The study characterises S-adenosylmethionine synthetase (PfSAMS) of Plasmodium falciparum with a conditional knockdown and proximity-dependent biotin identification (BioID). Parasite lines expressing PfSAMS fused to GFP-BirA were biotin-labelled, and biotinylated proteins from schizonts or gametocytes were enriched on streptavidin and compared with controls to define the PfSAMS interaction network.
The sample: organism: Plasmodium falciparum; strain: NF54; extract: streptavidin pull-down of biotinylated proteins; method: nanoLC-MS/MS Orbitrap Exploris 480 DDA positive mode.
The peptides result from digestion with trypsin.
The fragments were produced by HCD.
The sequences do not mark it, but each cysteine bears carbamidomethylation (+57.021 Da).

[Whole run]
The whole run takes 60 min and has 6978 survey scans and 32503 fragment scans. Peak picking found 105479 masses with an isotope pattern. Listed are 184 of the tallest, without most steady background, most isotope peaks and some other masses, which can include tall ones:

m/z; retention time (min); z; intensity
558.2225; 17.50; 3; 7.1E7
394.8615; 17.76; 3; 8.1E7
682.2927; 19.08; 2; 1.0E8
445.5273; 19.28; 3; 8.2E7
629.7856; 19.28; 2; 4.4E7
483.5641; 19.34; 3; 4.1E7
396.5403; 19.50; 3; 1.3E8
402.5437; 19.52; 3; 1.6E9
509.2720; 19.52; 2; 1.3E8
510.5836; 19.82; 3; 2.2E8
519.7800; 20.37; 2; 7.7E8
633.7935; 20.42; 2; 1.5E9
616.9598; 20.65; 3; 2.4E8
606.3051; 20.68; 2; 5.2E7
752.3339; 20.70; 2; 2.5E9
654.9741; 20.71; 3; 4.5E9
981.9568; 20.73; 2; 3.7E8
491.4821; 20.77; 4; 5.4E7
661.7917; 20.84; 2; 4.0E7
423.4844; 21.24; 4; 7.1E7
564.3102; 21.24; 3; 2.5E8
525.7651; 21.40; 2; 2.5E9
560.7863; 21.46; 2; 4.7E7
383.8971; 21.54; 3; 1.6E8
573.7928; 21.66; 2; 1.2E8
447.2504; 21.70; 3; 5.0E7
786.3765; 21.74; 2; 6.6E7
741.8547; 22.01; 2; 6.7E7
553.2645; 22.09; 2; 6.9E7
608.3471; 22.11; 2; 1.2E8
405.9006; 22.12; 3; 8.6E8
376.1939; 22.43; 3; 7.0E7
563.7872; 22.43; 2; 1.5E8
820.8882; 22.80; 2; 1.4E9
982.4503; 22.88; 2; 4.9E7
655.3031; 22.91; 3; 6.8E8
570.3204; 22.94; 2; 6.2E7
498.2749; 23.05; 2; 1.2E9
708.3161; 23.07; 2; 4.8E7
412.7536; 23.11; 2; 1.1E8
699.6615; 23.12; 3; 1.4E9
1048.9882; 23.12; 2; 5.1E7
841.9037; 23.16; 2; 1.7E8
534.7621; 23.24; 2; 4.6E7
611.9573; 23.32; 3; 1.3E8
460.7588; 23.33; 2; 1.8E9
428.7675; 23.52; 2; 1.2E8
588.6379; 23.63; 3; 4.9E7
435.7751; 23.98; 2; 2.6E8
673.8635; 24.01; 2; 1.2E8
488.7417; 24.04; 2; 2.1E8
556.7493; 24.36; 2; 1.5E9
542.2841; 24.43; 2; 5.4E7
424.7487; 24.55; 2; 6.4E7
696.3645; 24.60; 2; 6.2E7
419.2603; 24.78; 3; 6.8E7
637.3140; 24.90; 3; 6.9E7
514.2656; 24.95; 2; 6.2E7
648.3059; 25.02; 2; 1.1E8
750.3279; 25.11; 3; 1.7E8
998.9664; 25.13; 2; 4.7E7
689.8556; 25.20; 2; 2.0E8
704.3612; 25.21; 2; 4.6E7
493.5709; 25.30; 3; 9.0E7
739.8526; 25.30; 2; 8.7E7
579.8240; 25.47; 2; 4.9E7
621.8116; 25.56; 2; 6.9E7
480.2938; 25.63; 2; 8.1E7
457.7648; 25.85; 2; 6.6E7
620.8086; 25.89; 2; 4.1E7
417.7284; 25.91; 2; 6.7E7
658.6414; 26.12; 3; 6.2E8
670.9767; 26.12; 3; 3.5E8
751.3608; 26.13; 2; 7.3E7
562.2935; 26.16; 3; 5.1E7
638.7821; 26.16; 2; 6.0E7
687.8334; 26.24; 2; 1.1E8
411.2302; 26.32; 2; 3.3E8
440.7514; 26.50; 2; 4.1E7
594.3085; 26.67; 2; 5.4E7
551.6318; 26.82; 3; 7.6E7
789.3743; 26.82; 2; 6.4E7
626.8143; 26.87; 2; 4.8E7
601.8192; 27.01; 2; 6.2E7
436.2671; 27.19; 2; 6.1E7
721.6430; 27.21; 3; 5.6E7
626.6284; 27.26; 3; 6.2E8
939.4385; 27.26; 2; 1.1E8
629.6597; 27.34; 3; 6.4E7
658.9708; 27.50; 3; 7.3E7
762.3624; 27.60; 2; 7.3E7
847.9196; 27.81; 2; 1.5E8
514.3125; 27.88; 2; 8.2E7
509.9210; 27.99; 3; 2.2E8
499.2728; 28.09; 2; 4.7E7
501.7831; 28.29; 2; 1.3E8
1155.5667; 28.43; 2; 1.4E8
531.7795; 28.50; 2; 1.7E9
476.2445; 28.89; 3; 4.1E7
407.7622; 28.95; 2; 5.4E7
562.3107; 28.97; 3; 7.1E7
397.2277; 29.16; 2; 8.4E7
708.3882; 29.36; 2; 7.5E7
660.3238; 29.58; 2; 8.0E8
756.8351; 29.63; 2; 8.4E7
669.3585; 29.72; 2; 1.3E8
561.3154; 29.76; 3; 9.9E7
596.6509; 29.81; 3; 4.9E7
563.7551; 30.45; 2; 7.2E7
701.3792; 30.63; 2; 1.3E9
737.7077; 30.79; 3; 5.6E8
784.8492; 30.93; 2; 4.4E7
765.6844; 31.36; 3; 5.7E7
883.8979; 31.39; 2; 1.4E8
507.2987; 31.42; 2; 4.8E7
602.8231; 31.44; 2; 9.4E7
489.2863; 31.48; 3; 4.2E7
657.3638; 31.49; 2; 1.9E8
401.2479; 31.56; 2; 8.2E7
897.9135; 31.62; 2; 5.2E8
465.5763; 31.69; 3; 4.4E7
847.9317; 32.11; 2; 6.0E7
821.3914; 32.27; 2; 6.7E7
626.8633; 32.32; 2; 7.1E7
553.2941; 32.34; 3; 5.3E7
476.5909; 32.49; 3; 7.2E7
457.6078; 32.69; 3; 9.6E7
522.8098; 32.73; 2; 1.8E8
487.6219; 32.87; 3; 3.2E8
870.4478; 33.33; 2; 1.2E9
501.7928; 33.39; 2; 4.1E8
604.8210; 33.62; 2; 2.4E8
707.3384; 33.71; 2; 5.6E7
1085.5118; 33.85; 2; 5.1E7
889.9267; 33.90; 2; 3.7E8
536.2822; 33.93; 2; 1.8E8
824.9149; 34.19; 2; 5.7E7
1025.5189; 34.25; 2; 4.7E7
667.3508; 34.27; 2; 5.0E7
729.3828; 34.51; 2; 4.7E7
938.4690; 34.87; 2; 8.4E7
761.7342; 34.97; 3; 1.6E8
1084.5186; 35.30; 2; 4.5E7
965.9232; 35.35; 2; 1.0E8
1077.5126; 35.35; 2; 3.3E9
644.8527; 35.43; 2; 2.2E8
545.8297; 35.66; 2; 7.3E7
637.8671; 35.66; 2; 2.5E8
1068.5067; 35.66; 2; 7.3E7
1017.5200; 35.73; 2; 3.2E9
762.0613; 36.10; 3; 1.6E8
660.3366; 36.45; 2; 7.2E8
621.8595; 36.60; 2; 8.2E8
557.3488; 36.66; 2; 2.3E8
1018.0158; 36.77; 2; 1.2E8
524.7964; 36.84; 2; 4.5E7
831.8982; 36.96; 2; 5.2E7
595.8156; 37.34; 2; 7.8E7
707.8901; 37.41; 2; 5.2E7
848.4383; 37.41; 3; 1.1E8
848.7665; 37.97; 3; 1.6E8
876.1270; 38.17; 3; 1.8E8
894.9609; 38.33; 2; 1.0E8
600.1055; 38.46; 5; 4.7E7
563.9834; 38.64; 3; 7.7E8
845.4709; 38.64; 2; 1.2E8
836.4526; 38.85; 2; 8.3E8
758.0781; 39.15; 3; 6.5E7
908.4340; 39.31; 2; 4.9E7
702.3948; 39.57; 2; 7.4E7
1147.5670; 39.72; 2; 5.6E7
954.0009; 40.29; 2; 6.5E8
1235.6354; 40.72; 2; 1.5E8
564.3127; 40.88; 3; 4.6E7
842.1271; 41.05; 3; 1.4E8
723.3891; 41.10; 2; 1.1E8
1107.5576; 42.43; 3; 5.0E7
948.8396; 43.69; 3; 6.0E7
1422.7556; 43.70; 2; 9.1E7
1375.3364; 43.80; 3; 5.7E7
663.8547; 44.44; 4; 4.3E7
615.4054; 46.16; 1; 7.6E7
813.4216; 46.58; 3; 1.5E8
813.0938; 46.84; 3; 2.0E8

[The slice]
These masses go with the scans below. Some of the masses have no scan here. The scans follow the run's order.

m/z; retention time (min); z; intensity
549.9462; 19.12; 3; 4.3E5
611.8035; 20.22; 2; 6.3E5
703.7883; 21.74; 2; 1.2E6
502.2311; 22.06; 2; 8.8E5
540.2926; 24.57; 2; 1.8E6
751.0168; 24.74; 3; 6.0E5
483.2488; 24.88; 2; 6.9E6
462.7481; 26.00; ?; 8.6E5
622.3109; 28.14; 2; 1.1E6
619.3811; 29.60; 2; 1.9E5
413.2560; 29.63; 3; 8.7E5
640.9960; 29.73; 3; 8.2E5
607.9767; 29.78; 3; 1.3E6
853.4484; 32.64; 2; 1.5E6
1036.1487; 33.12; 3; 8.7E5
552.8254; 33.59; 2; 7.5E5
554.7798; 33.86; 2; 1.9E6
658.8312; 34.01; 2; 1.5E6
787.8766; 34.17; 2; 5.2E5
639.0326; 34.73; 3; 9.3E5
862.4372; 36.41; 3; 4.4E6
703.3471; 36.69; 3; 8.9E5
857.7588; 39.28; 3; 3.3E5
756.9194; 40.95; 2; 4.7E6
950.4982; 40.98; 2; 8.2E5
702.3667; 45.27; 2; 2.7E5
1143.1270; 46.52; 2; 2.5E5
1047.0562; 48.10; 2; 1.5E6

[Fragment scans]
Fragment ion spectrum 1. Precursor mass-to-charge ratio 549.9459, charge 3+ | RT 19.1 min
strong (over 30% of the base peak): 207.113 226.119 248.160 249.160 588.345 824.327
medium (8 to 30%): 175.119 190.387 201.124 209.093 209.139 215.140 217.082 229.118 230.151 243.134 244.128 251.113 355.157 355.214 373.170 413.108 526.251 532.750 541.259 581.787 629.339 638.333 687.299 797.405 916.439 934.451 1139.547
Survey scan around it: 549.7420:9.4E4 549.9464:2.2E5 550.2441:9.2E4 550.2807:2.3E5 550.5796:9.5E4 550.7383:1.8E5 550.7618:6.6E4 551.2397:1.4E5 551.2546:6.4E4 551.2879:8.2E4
Ranked matches:
- DKEIVEHSAIYDTK, probability 99%
Peak identities: 248.16 y2 +TK, 526.25 y4 +YD, 797.41 y7 +SAI, 934.45 y8 +H, 581.79 y10 2+ +VE, 638.33 y11 2+ +I, 244.13 b2 +DK, 373.17 b3 +E, 230.15 y2-H2O, 916.44 y8-H2O, 226.12 b2-H2O, 355.16 b3-H2O, 201.12 int VE-CO, 215.14 int EI-CO, 217.08 int DT, 229.12 int VE, 243.13 int EI

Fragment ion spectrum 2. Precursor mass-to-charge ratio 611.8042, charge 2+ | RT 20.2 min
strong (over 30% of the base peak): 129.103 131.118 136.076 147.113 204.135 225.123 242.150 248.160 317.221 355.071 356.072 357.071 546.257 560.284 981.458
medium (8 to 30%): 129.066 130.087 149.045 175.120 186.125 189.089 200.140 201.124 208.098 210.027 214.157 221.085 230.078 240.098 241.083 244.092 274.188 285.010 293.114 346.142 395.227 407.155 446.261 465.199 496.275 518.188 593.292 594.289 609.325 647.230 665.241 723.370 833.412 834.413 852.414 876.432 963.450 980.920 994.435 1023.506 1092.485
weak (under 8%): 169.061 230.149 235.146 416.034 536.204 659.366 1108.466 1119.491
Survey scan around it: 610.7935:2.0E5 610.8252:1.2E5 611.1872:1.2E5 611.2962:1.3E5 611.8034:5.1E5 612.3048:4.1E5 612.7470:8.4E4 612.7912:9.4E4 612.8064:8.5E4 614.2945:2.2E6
Ranked matches:
- LQEENYELGK, probability 99%
Peak identities: 147.11 y1 +K, 204.14 y2 +G, 317.22 y3 +L, 446.26 y4 +E, 609.33 y5 +Y, 723.37 y6 +N, 852.41 y7 +E, 981.46 y8 +E, 242.15 b2 +LQ, 129.10 y1-H2O, 130.09 y1-NH3, 186.13 y2-H2O, 963.45 y8-H2O, 1092.49 y9-NH3, 546.26 y9-H2O 2+, 225.12 b2-NH3, 214.16 a2, 244.09 int EN, 293.11 int YE, 407.16 int ENY, 536.20 int EENY, 136.08 imm. Y

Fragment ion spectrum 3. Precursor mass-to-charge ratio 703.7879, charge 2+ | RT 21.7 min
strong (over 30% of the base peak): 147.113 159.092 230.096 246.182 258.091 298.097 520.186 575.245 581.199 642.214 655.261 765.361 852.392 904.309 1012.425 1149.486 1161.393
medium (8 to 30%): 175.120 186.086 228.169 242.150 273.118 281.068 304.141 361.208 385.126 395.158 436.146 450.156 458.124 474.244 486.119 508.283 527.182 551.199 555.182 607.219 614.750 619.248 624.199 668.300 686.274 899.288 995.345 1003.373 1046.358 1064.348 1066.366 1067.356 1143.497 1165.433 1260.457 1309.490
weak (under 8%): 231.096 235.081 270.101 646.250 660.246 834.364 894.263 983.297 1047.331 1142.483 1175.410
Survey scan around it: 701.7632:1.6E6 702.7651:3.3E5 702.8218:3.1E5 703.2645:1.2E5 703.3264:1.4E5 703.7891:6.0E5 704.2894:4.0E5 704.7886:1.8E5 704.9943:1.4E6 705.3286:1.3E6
Ranked matches:
- PCHCSPCFDVK, probability 99%
Peak identities: 147.11 y1 +K, 246.18 y2 +V, 361.21 y3 +D, 508.28 y4 +F, 765.36 y6 +PC, 852.39 y7 +S, 1012.43 y8 +C, 1149.49 y9 +H, 575.25 y9 2+, 655.26 y10 2+ +C, 258.09 b2 +PC, 555.18 b4 +HC, 642.21 b5 +S, 899.29 b7 +PC, 450.16 b7 2+, 1046.36 b8 +F, 1161.39 b9 +D, 581.20 b9 2+, 1260.46 b10 +V, 228.17 y2-H2O, 646.25 y10-H2O 2+, 624.20 b5-H2O, 230.10 a2, 527.18 a4, 270.10 int CH-CO, 298.10 int CH, 520.19 int PCFD

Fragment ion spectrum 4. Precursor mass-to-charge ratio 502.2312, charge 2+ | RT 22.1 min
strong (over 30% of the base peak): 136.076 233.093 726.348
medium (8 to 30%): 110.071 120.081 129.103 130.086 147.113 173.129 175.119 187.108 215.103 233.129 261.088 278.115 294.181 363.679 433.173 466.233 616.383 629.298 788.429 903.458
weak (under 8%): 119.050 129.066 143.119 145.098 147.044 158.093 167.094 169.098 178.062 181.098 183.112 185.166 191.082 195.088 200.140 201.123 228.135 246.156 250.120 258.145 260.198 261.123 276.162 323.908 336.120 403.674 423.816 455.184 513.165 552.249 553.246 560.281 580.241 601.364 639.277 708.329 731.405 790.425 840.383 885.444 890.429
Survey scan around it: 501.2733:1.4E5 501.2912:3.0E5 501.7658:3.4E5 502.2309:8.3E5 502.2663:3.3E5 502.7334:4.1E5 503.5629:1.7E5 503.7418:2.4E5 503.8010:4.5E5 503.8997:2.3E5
Ranked matches:
- YNPYGDFK, probability 99%
Peak identities: 147.11 y1 +K, 294.18 y2 +F, 466.23 y4 +GD, 629.30 y5 +Y, 726.35 y6 +P, 363.68 y6 2+, 840.38 y7 +N, 278.12 b2 +YN, 129.10 y1-H2O, 130.09 y1-NH3, 708.33 y6-H2O, 261.09 b2-NH3, 250.12 a2, 233.13 int PY-CO, 261.12 int PY, 336.12 int YGD, 433.17 int PYGD, 580.24 int PYGDF, 120.08 imm. F, 136.08 imm. Y

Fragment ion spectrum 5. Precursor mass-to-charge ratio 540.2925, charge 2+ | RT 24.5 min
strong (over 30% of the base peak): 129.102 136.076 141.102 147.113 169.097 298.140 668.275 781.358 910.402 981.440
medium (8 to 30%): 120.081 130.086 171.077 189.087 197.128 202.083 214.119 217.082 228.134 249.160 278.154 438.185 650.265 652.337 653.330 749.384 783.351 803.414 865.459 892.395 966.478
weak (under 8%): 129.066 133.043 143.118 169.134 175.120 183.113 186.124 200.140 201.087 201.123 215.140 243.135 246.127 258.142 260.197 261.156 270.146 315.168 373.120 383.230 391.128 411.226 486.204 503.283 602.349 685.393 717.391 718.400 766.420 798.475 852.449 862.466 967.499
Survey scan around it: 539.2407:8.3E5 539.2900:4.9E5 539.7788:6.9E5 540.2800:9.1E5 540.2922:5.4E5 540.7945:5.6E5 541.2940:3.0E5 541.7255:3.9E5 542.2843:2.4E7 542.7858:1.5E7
Ranked matches:
- INSIYDLNK, probability 99%
Peak identities: 147.11 y1 +K, 261.16 y2 +N, 652.34 y5 +YDL, 852.45 y7 +SI, 966.48 y8 +N, 228.13 b2 +IN, 315.17 b3 +S, 129.10 y1-H2O, 130.09 y1-NH3, 298.14 b3-NH3, 411.23 b4-NH3, 200.14 a2, 136.08 imm. Y

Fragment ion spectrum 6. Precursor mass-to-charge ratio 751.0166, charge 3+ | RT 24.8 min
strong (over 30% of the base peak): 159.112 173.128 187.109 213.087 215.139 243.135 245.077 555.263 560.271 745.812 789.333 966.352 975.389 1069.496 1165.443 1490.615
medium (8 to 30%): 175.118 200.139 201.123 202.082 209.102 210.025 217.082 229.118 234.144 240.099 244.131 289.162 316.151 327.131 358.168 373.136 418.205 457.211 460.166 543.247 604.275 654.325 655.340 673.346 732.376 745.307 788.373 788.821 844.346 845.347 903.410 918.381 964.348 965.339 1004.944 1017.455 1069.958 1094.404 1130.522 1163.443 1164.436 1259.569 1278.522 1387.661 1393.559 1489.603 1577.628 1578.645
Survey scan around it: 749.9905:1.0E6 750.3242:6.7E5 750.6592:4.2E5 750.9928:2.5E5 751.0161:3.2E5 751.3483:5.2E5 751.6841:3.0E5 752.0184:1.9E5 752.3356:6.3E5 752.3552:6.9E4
Ranked matches:
- IEDDVEYKEINDDLPNDSK, probability 99%
Peak identities: 234.14 y2 +SK, 560.27 y5 +PND, 673.35 y6 +L, 788.37 y7 +D, 903.41 y8 +D, 1017.46 y9 +N, 1130.52 y10 +I, 1259.57 y11 +E, 1387.66 y12 +K, 1004.94 y17 2+, 243.14 b2 +IE, 543.25 y5-NH3, 655.34 y6-H2O, 215.14 a2, 327.13 int PND

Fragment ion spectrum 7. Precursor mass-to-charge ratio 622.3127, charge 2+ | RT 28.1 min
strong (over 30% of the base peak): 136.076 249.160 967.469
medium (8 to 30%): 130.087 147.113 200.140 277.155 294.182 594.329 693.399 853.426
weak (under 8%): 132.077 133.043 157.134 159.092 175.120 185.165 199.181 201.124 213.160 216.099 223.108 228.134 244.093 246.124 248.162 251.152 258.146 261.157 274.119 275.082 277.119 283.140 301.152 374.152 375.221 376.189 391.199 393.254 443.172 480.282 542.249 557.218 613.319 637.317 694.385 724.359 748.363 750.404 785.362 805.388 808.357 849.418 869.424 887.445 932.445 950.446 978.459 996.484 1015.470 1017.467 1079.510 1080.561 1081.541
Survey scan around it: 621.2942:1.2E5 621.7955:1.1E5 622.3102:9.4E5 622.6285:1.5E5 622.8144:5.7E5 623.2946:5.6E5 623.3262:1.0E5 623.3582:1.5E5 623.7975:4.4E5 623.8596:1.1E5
Ranked matches:
- YLNCVNSVFK, probability 99%
Peak identities: 147.11 y1 +K, 294.18 y2 +F, 393.25 y3 +V, 480.28 y4 +S, 594.33 y5 +N, 693.40 y6 +V, 853.43 y7 +C, 967.47 y8 +N, 1080.56 y9 +L, 277.16 b2 +YL, 391.20 b3 +N, 950.45 b8, 130.09 y1-NH3, 932.45 b8-H2O, 1079.51 b9-H2O, 249.16 a2, 200.14 int LN-CO, 228.13 int LN, 275.08 int NC, 283.14 int VNS-H2O, 301.15 int VNS, 374.15 int NCV, 133.04 imm. C(cam), 136.08 imm. Y

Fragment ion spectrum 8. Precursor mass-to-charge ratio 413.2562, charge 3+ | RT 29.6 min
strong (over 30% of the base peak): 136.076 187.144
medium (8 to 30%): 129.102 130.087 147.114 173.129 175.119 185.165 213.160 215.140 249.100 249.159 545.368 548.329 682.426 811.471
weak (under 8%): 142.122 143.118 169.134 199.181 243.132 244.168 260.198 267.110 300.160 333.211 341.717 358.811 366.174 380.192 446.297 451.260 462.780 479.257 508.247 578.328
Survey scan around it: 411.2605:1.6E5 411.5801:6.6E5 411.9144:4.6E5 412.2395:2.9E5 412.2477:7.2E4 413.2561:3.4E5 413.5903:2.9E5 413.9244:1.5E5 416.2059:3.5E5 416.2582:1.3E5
Ranked matches:
- TIVIEHVLSVK, probability 99%
Peak identities: 147.11 y1 +K, 333.21 y3 +SV, 446.30 y4 +L, 545.37 y5 +V, 682.43 y6 +H, 341.72 y6 2+, 811.47 y7 +E, 462.78 y8 2+ +I, 215.14 b2 +TI, 129.10 y1-H2O, 130.09 y1-NH3, 187.14 a2, 185.17 int IV-CO, 213.16 int IV, 249.10 int EH-H2O, 267.11 int EH, 380.19 int IEH

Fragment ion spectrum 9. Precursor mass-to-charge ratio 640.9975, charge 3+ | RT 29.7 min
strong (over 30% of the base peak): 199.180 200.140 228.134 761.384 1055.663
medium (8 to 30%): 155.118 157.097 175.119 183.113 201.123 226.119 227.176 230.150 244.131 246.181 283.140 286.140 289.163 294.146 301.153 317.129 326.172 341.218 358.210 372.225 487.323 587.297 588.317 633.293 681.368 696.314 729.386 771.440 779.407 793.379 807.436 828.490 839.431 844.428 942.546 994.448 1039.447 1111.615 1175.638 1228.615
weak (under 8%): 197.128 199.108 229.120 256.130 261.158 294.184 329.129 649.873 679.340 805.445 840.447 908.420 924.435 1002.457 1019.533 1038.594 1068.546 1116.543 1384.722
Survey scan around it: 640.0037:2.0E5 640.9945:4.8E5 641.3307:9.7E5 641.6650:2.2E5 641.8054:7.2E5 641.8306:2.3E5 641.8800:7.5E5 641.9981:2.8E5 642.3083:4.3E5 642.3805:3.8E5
Ranked matches:
- SGVGVCSVGVMRPDLIM[+15.9949]K, probability 90%
Peak identities: 294.15 y2 +M[+15.9949]K, 1019.53 y8, 1175.64 y10 +GV, 588.32 y10 2+, 681.37 y12 2+ +SV, 761.38 y13 2+ +C, 839.43 y15 2+ +GV, 244.13 b3 +SGV, 301.15 b4 +G, 230.15 y2-CH4SO, 729.39 y13-CH4SO 2+, 807.44 y15-CH4SO 2+, 226.12 b3-H2O, 283.14 b4-H2O

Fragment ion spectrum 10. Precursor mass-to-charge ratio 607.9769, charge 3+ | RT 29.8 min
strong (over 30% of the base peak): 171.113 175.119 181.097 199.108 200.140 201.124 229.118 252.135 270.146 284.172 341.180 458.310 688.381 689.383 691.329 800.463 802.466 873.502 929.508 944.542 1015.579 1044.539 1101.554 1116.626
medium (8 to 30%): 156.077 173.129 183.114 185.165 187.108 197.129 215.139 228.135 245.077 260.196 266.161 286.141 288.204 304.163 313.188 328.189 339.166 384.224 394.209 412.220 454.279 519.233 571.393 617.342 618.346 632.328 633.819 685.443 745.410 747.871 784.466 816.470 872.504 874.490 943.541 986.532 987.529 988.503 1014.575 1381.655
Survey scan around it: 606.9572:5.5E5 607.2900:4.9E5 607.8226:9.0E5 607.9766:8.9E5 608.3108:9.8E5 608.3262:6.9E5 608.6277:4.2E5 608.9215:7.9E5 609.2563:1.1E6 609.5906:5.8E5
Ranked matches:
- LDVLN[+0.9840]GDDYKEEGILK, probability 90%
Peak identities: 260.20 y2 +LK, 688.38 y6, 816.47 y7 +K, 633.82 y11 2+, 1381.66 y12 +N[+0.9840], 691.33 y12 2+, 747.87 y13 2+ +L, 229.12 b2 +LD, 328.19 b3 +V, 201.12 a2

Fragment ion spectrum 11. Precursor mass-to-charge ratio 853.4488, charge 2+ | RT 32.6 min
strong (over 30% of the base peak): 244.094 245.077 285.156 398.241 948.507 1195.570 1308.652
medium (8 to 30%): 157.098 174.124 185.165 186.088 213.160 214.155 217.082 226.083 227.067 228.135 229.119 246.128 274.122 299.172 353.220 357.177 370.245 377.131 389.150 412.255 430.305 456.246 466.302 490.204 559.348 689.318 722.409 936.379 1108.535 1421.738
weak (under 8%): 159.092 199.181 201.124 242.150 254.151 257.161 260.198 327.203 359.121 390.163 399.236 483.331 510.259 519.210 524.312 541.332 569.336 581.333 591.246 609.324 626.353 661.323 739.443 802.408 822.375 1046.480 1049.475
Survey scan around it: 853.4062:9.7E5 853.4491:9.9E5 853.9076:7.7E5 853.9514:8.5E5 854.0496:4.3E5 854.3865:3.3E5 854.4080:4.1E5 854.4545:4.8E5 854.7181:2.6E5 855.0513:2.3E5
Ranked matches:
- VGQLISCPEYEGLIK, probability 99%
Peak identities: 260.20 y2 +IK, 430.31 y4 +GL, 559.35 y5 +E, 722.41 y6 +Y, 948.51 y8 +PE, 1108.54 y9 +C, 1195.57 y10 +S, 1308.65 y11 +I, 1421.74 y12 +L, 157.10 b2 +VG, 285.16 b3 +Q, 398.24 b4 +L, 541.33 y5-H2O, 581.33 b6-NH3, 257.16 a3, 370.25 a4, 186.09 int GQ, 201.12 int IS, 214.16 int QL-CO, 242.15 int QL, 299.17 int GQL, 412.26 int GQLI, 519.21 int PEYE, 689.32 int PEYEGL
Probable second peptide in the scan: VLNELGLDTTCIDEN/2 at m/z 853.41, with 213.16 b2, 327.20 b3, 377.13 y3, 456.25 b4, 626.35 b6

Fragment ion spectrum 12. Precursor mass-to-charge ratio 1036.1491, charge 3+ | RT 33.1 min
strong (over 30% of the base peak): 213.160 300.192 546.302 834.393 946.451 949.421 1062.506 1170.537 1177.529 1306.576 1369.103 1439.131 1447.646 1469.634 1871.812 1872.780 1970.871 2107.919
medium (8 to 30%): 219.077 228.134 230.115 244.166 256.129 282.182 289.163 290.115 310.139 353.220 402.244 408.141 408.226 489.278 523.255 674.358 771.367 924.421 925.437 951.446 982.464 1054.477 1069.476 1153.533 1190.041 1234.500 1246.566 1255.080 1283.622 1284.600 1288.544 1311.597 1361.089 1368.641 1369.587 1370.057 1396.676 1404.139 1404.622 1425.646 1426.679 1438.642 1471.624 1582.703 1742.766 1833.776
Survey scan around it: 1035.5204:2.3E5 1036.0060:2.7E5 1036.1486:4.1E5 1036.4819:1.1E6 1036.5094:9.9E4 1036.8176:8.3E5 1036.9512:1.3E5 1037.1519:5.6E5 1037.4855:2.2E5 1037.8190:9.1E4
Ranked matches:
- VLSANNEASIHVECLYEDLDCQGSINR, probability 99%
Peak identities: 289.16 y2 +NR, 402.24 y3 +I, 489.28 y4 +S, 546.30 y5 +G, 674.36 y6 +Q, 834.39 y7 +C, 949.42 y8 +D, 1062.51 y9 +L, 1177.53 y10 +D, 1306.58 y11 +E, 1469.63 y12 +Y, 1582.70 y13 +L, 1742.77 y14 +C, 1871.81 y15 +E, 1970.87 y16 +V, 2107.92 y17 +H, 1054.48 y17 2+, 1190.04 y20 2+ +ASI, 1311.60 y22 2+ +NE, 1404.14 y24 2+ +AN, 1447.65 y25 2+ +S, 213.16 b2 +VL, 300.19 b3 +S, 1288.54 y11-H2O, 1438.64 y25-H2O 2+, 1439.13 y25-NH3 2+, 282.18 b3-H2O, 353.22 b4-H2O, 228.13 int IN, 408.14 int YED

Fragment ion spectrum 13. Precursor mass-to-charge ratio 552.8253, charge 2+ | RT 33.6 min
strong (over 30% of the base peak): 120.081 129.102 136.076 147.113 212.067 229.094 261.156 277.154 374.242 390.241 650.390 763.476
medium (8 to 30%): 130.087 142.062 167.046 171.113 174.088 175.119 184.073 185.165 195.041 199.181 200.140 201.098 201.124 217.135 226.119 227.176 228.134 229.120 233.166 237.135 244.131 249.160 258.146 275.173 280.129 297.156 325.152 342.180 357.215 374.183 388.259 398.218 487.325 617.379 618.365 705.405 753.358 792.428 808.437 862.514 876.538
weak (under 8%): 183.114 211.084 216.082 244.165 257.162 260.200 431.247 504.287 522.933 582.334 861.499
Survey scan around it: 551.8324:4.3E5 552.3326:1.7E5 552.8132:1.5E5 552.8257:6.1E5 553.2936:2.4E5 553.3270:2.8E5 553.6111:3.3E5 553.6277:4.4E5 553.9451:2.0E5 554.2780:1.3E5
Ranked matches:
- NNILYILNK, probability 99%
Peak identities: 147.11 y1 +K, 261.16 y2 +N, 374.24 y3 +L, 487.33 y4 +I, 244.17 y4 2+, 650.39 y5 +Y, 763.48 y6 +L, 229.09 b2 +NN, 342.18 b3 +I, 129.10 y1-H2O, 130.09 y1-NH3, 244.13 y2-NH3, 357.22 y3-NH3, 211.08 b2-H2O, 212.07 b2-NH3, 325.15 b3-NH3, 201.10 a2, 199.18 int IL-CO, 200.14 int NI-CO, 227.18 int IL, 228.13 int NI, 249.16 int LY-CO, 277.15 int LY, 390.24 int ILY, 136.08 imm. Y
Probable second peptide in the scan: LFHPEEISSMVLQK/3 at m/z 553.29, with 275.17 y2, 388.26 y3, 398.22 b3, 618.37 y5, 753.36 b6, 792.43 y7

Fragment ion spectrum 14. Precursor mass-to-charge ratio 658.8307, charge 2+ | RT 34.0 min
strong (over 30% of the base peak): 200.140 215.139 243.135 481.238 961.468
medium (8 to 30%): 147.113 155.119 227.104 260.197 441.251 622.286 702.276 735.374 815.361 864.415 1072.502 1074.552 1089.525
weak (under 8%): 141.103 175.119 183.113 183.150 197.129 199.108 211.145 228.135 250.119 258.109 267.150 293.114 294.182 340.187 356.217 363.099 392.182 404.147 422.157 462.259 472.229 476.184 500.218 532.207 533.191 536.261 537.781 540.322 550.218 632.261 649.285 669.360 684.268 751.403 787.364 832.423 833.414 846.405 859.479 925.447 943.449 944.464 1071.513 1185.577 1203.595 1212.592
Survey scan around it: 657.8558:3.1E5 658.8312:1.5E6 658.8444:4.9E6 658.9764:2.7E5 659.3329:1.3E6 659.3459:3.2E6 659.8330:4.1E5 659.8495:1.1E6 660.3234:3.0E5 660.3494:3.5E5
Ranked matches:
- NIQEYEVFFK, probability 99%
Peak identities: 147.11 y1 +K, 294.18 y2 +F, 441.25 y3 +F, 540.32 y4 +V, 669.36 y5 +E, 832.42 y6 +Y, 961.47 y7 +E, 481.24 y7 2+, 1089.53 y8 +Q, 228.14 b2 +NI, 943.45 y7-H2O, 472.23 y7-H2O 2+, 1071.51 y8-H2O, 1072.50 y8-NH3, 536.26 y8-H2O 2+, 1185.58 y9-NH3, 200.14 a2, 258.11 int QE, 293.11 int EY, 392.18 int YEV, 404.15 int EYE-H2O, 422.16 int EYE, 550.22 int QEYE
Probable second peptide in the scan: LELPELCSDLK/2 at m/z 658.84, with 243.14 b2, 260.20 y2, 356.22 b3, 462.26 y4, 622.29 y5, 735.37 y6, 864.42 y7, 1074.55 y9, 1203.60 y10

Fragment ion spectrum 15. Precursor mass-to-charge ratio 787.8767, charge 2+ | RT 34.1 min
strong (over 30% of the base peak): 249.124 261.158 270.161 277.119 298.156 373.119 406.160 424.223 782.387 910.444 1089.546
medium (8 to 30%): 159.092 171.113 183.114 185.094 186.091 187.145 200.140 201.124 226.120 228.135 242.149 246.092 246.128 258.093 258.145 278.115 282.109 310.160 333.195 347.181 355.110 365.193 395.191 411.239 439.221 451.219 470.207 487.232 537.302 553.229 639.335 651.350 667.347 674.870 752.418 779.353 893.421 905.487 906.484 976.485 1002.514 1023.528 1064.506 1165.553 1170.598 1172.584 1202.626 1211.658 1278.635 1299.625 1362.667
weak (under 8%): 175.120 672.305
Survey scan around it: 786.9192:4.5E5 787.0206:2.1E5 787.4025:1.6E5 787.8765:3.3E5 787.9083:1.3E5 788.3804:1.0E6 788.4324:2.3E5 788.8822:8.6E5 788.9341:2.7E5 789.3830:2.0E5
Ranked matches:
- DPCLSSYISLYEK, probability 99%
Peak identities: 439.22 y3 +YEK, 639.34 y5 +SL, 752.42 y6 +I, 1002.51 y8 +SY, 1089.55 y9 +S, 1202.63 y10 +L, 1362.67 y11 +C, 373.12 b3 +DPC, 258.15 y2-H2O, 355.11 b3-H2O, 185.09 a2, 779.35 parent-NH3 2+

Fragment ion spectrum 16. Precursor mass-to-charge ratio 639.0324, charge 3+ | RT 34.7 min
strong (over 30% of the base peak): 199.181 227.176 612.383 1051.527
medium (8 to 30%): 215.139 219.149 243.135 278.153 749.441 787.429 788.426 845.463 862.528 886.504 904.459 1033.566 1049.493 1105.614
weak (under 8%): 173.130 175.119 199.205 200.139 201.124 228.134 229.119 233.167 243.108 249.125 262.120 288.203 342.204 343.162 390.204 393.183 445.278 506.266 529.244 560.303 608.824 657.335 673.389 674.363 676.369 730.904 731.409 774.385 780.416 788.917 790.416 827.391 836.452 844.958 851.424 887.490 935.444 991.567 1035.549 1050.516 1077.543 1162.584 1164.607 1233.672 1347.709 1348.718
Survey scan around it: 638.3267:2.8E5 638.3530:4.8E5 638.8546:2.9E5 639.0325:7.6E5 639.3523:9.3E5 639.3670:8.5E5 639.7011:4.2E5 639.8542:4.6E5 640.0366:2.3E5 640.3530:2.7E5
Ranked matches:
- ILLDLNQNEIHPNILR, probability 99%
Peak identities: 175.12 y1 +R, 288.20 y2 +L, 612.38 y5 +PNI, 749.44 y6 +H, 862.53 y7 +I, 991.57 y8 +E, 1105.61 y9 +N, 1233.67 y10 +Q, 1347.71 y11 +N, 674.36 y11 2+, 730.90 y12 2+ +L, 844.96 y14 2+ +LD, 227.18 b2 +IL, 608.82 y10-NH3 2+, 836.45 y14-NH3 2+, 1035.55 b9-H2O, 199.18 a2, 200.14 int LN-CO, 201.12 int LD-CO, 215.14 int EI-CO, 228.13 int LN, 229.12 int LD, 243.11 int NQ, 243.14 int EI, 342.20 int LLD, 343.16 int DLN, 731.41 y12 2+ isotope, 845.46 y14 2+ isotope, 1348.72 y11 isotope
Probable second peptide in the scan: IIFNNGLIDMK/2 at m/z 639.35, with 278.15 y2, 393.18 y3, 506.27 y4, 676.37 y6, 790.42 y7, 904.46 y8, 1051.53 y9, 1164.61 y10

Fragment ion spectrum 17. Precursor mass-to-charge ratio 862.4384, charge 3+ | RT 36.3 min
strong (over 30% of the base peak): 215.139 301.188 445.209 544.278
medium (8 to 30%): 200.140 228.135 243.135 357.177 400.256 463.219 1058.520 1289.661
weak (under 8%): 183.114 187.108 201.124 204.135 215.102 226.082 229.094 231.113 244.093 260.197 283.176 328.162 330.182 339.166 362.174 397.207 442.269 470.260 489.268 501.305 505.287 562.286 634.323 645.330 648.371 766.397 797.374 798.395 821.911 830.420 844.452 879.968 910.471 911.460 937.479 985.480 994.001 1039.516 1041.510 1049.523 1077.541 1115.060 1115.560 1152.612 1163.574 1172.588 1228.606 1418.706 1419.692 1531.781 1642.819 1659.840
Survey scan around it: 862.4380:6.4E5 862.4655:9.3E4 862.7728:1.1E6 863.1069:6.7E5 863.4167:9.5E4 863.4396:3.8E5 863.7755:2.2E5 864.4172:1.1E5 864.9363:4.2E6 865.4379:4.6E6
Ranked matches:
- LENLENNVQLEHLELYENMIK, probability 99%
Peak identities: 260.20 y2 +IK, 505.29 y4 +NM, 634.32 y5 +E, 797.37 y6 +Y, 910.47 y7 +L, 1039.52 y8 +E, 1152.61 y9 +L, 1289.66 y10 +H, 645.33 y10 2+, 1418.71 y11 +E, 1531.78 y12 +L, 766.40 y12 2+, 1659.84 y13 +Q, 830.42 y13 2+, 879.97 y14 2+ +V, 994.00 y16 2+ +NN, 1058.52 y17 2+ +E, 1115.06 y18 2+ +L, 243.14 b2 +LE, 357.18 b3 +N, 470.26 b4 +L, 1163.57 b19 2+, 1642.82 y13-NH3, 821.91 y13-NH3 2+, 985.48 y16-NH3 2+, 1049.52 y17-H2O 2+, 339.17 b3-H2O, 215.14 a2, 442.27 a4, 328.16 int NNV, 1115.56 y18 2+ isotope

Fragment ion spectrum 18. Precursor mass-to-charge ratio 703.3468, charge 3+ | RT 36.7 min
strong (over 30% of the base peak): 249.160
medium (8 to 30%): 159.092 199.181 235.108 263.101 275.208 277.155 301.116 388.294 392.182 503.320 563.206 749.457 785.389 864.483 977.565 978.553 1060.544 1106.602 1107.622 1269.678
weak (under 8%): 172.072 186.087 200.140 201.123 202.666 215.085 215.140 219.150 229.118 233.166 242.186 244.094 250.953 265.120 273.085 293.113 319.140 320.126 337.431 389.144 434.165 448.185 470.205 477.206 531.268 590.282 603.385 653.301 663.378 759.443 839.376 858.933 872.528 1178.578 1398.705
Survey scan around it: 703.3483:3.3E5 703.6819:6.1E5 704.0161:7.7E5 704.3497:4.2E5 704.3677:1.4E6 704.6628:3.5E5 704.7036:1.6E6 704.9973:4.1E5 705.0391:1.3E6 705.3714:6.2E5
Ranked matches:
- YIDFGNEYELDFVDIKK, probability 99%
Peak identities: 275.21 y2 +KK, 388.29 y3 +I, 503.32 y4 +D, 749.46 y6 +FV, 864.48 y7 +D, 977.57 y8 +L, 1106.60 y9 +E, 1269.68 y10 +Y, 1398.71 y11 +E, 785.39 y13 2+ +GN, 858.93 y14 2+ +F, 277.16 b2 +YI, 392.18 b3 +D, 249.16 a2, 172.07 int GN, 201.12 int ID-CO, 229.12 int ID, 235.11 int DF-CO, 242.19 int IK, 244.09 int NE, 263.10 int DF, 265.12 int EY-CO, 293.11 int EY, 301.12 int GNE, 319.14 int FGN, 320.13 int DFG, 434.17 int DFGN, 448.19 int FGNE

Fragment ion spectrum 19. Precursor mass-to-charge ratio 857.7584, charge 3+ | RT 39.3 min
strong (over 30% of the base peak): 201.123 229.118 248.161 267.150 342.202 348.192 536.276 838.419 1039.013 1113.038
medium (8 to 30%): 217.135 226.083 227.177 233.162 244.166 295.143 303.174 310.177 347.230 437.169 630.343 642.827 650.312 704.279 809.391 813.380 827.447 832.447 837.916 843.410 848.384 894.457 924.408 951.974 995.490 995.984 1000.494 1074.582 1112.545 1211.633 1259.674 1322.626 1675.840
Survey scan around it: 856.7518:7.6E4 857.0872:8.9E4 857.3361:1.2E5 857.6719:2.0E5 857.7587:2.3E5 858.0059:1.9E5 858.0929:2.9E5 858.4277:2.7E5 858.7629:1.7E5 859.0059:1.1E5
Ranked matches:
- SLFFSSDIGFCVHELSNNGIVTK, probability 99%
Peak identities: 248.16 y2 +TK, 347.23 y3 +V, 832.45 y8, 1074.58 y10 +EL, 1211.63 y11 +H, 837.92 y15 2+, 894.46 y16 2+ +I, 951.97 y17 2+ +D, 995.49 y18 2+ +S, 1039.01 y19 2+ +S, 1112.55 y20 2+ +F, 201.12 b2 +SL, 348.19 b3 +F, 229.12 int DI, 267.15 int FF-CO, 295.14 int FF, 437.17 int FSSD, 838.42 y15 2+ isotope, 995.98 y18 2+ isotope, 1113.04 y20 2+ isotope

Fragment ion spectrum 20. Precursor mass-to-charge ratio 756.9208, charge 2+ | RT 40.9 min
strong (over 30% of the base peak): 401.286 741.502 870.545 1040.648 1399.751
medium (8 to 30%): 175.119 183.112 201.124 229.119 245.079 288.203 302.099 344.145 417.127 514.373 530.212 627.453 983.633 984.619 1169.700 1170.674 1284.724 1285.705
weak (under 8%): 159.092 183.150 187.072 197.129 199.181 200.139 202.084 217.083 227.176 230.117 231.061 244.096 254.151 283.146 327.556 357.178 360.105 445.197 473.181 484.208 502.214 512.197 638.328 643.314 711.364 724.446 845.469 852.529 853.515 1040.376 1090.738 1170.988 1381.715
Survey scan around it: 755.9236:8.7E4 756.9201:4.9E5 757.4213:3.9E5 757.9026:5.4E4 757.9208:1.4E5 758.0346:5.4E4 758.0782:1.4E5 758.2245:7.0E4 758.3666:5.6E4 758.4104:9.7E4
Ranked matches:
- IDDEGIENLILLR, probability 99%
Peak identities: 175.12 y1 +R, 288.20 y2 +L, 401.29 y3 +L, 514.37 y4 +I, 627.45 y5 +L, 741.50 y6 +N, 870.55 y7 +E, 983.63 y8 +I, 1040.65 y9 +G, 1169.70 y10 +E, 1284.72 y11 +D, 1399.75 y12 +D, 229.12 b2 +ID, 344.15 b3 +D, 473.18 b4 +E, 530.21 b5 +G, 852.53 y7-H2O, 853.52 y7-NH3, 1381.72 y12-H2O, 512.20 b5-H2O, 201.12 a2, 445.20 a4, 502.21 a5, 187.07 int EG, 199.18 int LI-CO, 217.08 int DE-CO, 227.18 int LI, 231.06 int DD, 244.10 int EN, 245.08 int DE, 302.10 int DEG, 357.18 int IEN, 360.11 int DDE, 417.13 int DDEG

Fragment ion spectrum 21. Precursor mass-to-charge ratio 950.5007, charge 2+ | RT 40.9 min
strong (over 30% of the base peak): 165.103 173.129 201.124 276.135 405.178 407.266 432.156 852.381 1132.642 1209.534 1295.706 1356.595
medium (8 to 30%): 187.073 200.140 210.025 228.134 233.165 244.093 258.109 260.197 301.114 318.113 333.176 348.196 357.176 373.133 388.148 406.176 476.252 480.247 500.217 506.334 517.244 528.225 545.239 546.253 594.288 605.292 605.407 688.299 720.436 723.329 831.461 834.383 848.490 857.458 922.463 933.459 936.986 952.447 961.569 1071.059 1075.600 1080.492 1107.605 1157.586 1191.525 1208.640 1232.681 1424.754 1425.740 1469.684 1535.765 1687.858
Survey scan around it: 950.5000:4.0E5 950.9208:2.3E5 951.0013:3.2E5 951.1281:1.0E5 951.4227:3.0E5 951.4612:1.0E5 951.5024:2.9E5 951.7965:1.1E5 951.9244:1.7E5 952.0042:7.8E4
Ranked matches:
- SIFQEYGNIQDVVFIK, probability 99%
Peak identities: 260.20 y2 +IK, 407.27 y3 +F, 506.33 y4 +V, 605.41 y5 +V, 720.44 y6 +D, 848.49 y7 +Q, 961.57 y8 +I, 1075.60 y9 +N, 1132.64 y10 +G, 1295.71 y11 +Y, 1424.75 y12 +E, 201.12 b2 +SI, 348.20 b3 +F, 476.25 b4 +Q, 605.29 b5 +E, 831.46 y7-NH3, 1535.77 y13-NH3, 173.13 a2, 357.18 int IQD, 405.18 int FQE
Probable second peptide in the scan: MGENIFEEVEENFGEK/2 at m/z 950.92, with 318.11 b3, 333.18 y3, 432.16 b4, 480.25 y4, 545.24 b5, 594.29 y5, 723.33 y6, 852.38 y7, 1080.49 y9, 1209.53 y10, 1356.60 y11, 1469.68 y12

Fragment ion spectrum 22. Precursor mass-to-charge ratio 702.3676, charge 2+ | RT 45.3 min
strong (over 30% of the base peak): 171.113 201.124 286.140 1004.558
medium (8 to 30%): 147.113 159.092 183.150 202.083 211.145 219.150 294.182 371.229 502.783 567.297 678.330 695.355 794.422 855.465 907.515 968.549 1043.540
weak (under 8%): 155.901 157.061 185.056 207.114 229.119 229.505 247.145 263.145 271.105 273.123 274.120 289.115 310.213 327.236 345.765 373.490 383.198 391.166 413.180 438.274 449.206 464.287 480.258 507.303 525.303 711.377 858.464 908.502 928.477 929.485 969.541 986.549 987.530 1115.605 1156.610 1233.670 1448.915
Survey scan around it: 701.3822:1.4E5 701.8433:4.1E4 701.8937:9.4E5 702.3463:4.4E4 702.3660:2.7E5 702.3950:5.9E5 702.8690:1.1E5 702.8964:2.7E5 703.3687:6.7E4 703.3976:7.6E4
Ranked matches:
- SNSFLDYLGIFK, probability 90%
Peak identities: 147.11 y1 +K, 294.18 y2 +F, 464.29 y4 +GI, 855.47 y7 +DYL, 968.55 y8 +L, 202.08 b2 +SN, 289.12 b3 +S, 185.06 b2-NH3, 271.11 b3-H2O
Probable second peptide in the scan: GIDIPLVQSWFK/2 at m/z 701.89, with 171.11 b2, 286.14 b3, 567.30 y4, 695.36 y5, 794.42 y6, 1004.56 y8

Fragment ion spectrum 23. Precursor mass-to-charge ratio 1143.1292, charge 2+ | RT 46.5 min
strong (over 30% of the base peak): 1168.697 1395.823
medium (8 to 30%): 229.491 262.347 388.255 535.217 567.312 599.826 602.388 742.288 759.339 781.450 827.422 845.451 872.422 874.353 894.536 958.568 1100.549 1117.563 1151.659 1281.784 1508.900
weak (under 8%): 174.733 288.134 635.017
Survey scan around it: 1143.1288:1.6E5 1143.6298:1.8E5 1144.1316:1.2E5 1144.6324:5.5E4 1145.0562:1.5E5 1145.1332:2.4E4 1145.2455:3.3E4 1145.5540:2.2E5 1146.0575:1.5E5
Ranked matches:
- GTFNDELINLPILNETILQK, probability 90%
Peak identities: 388.26 y3 +LQK, 602.39 y5 +TI, 958.57 y8 +LNE, 1168.70 y10 +PI, 1281.78 y11 +L, 1395.82 y12 +N, 1508.90 y13 +I, 535.22 b5, 1117.56 b10, 1151.66 y10-NH3, 288.13 b3-H2O, 759.34 b7-H2O, 872.42 b8-H2O, 567.31 int PILNE

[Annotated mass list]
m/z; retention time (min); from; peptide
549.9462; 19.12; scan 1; DKEIVEHSAIYDTK
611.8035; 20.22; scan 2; LQEENYELGK
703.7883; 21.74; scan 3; PCHCSPCFDVK
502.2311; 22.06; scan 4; YNPYGDFK
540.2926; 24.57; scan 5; INSIYDLNK
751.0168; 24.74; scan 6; IEDDVEYKEINDDLPNDSK
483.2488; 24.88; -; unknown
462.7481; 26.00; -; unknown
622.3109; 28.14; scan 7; YLNCVNSVFK
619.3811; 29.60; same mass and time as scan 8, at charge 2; TIVIEHVLSVK
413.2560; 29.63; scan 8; TIVIEHVLSVK
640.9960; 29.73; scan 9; SGVGVCSVGVMRPDLIM[+15.9949]K
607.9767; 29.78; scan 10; LDVLN[+0.9840]GDDYKEEGILK
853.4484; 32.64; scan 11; VGQLISCPEYEGLIK
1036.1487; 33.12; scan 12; VLSANNEASIHVECLYEDLDCQGSINR
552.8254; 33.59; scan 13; NNILYILNK
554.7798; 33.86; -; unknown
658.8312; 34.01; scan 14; NIQEYEVFFK
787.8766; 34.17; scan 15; DPCLSSYISLYEK
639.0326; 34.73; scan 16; ILLDLNQNEIHPNILR
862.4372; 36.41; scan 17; LENLENNVQLEHLELYENMIK
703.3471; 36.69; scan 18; YIDFGNEYELDFVDIKK
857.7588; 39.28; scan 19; SLFFSSDIGFCVHELSNNGIVTK
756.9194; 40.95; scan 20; IDDEGIENLILLR
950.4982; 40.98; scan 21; SIFQEYGNIQDVVFIK
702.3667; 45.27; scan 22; SNSFLDYLGIFK
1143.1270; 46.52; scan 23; GTFNDELINLPILNETILQK
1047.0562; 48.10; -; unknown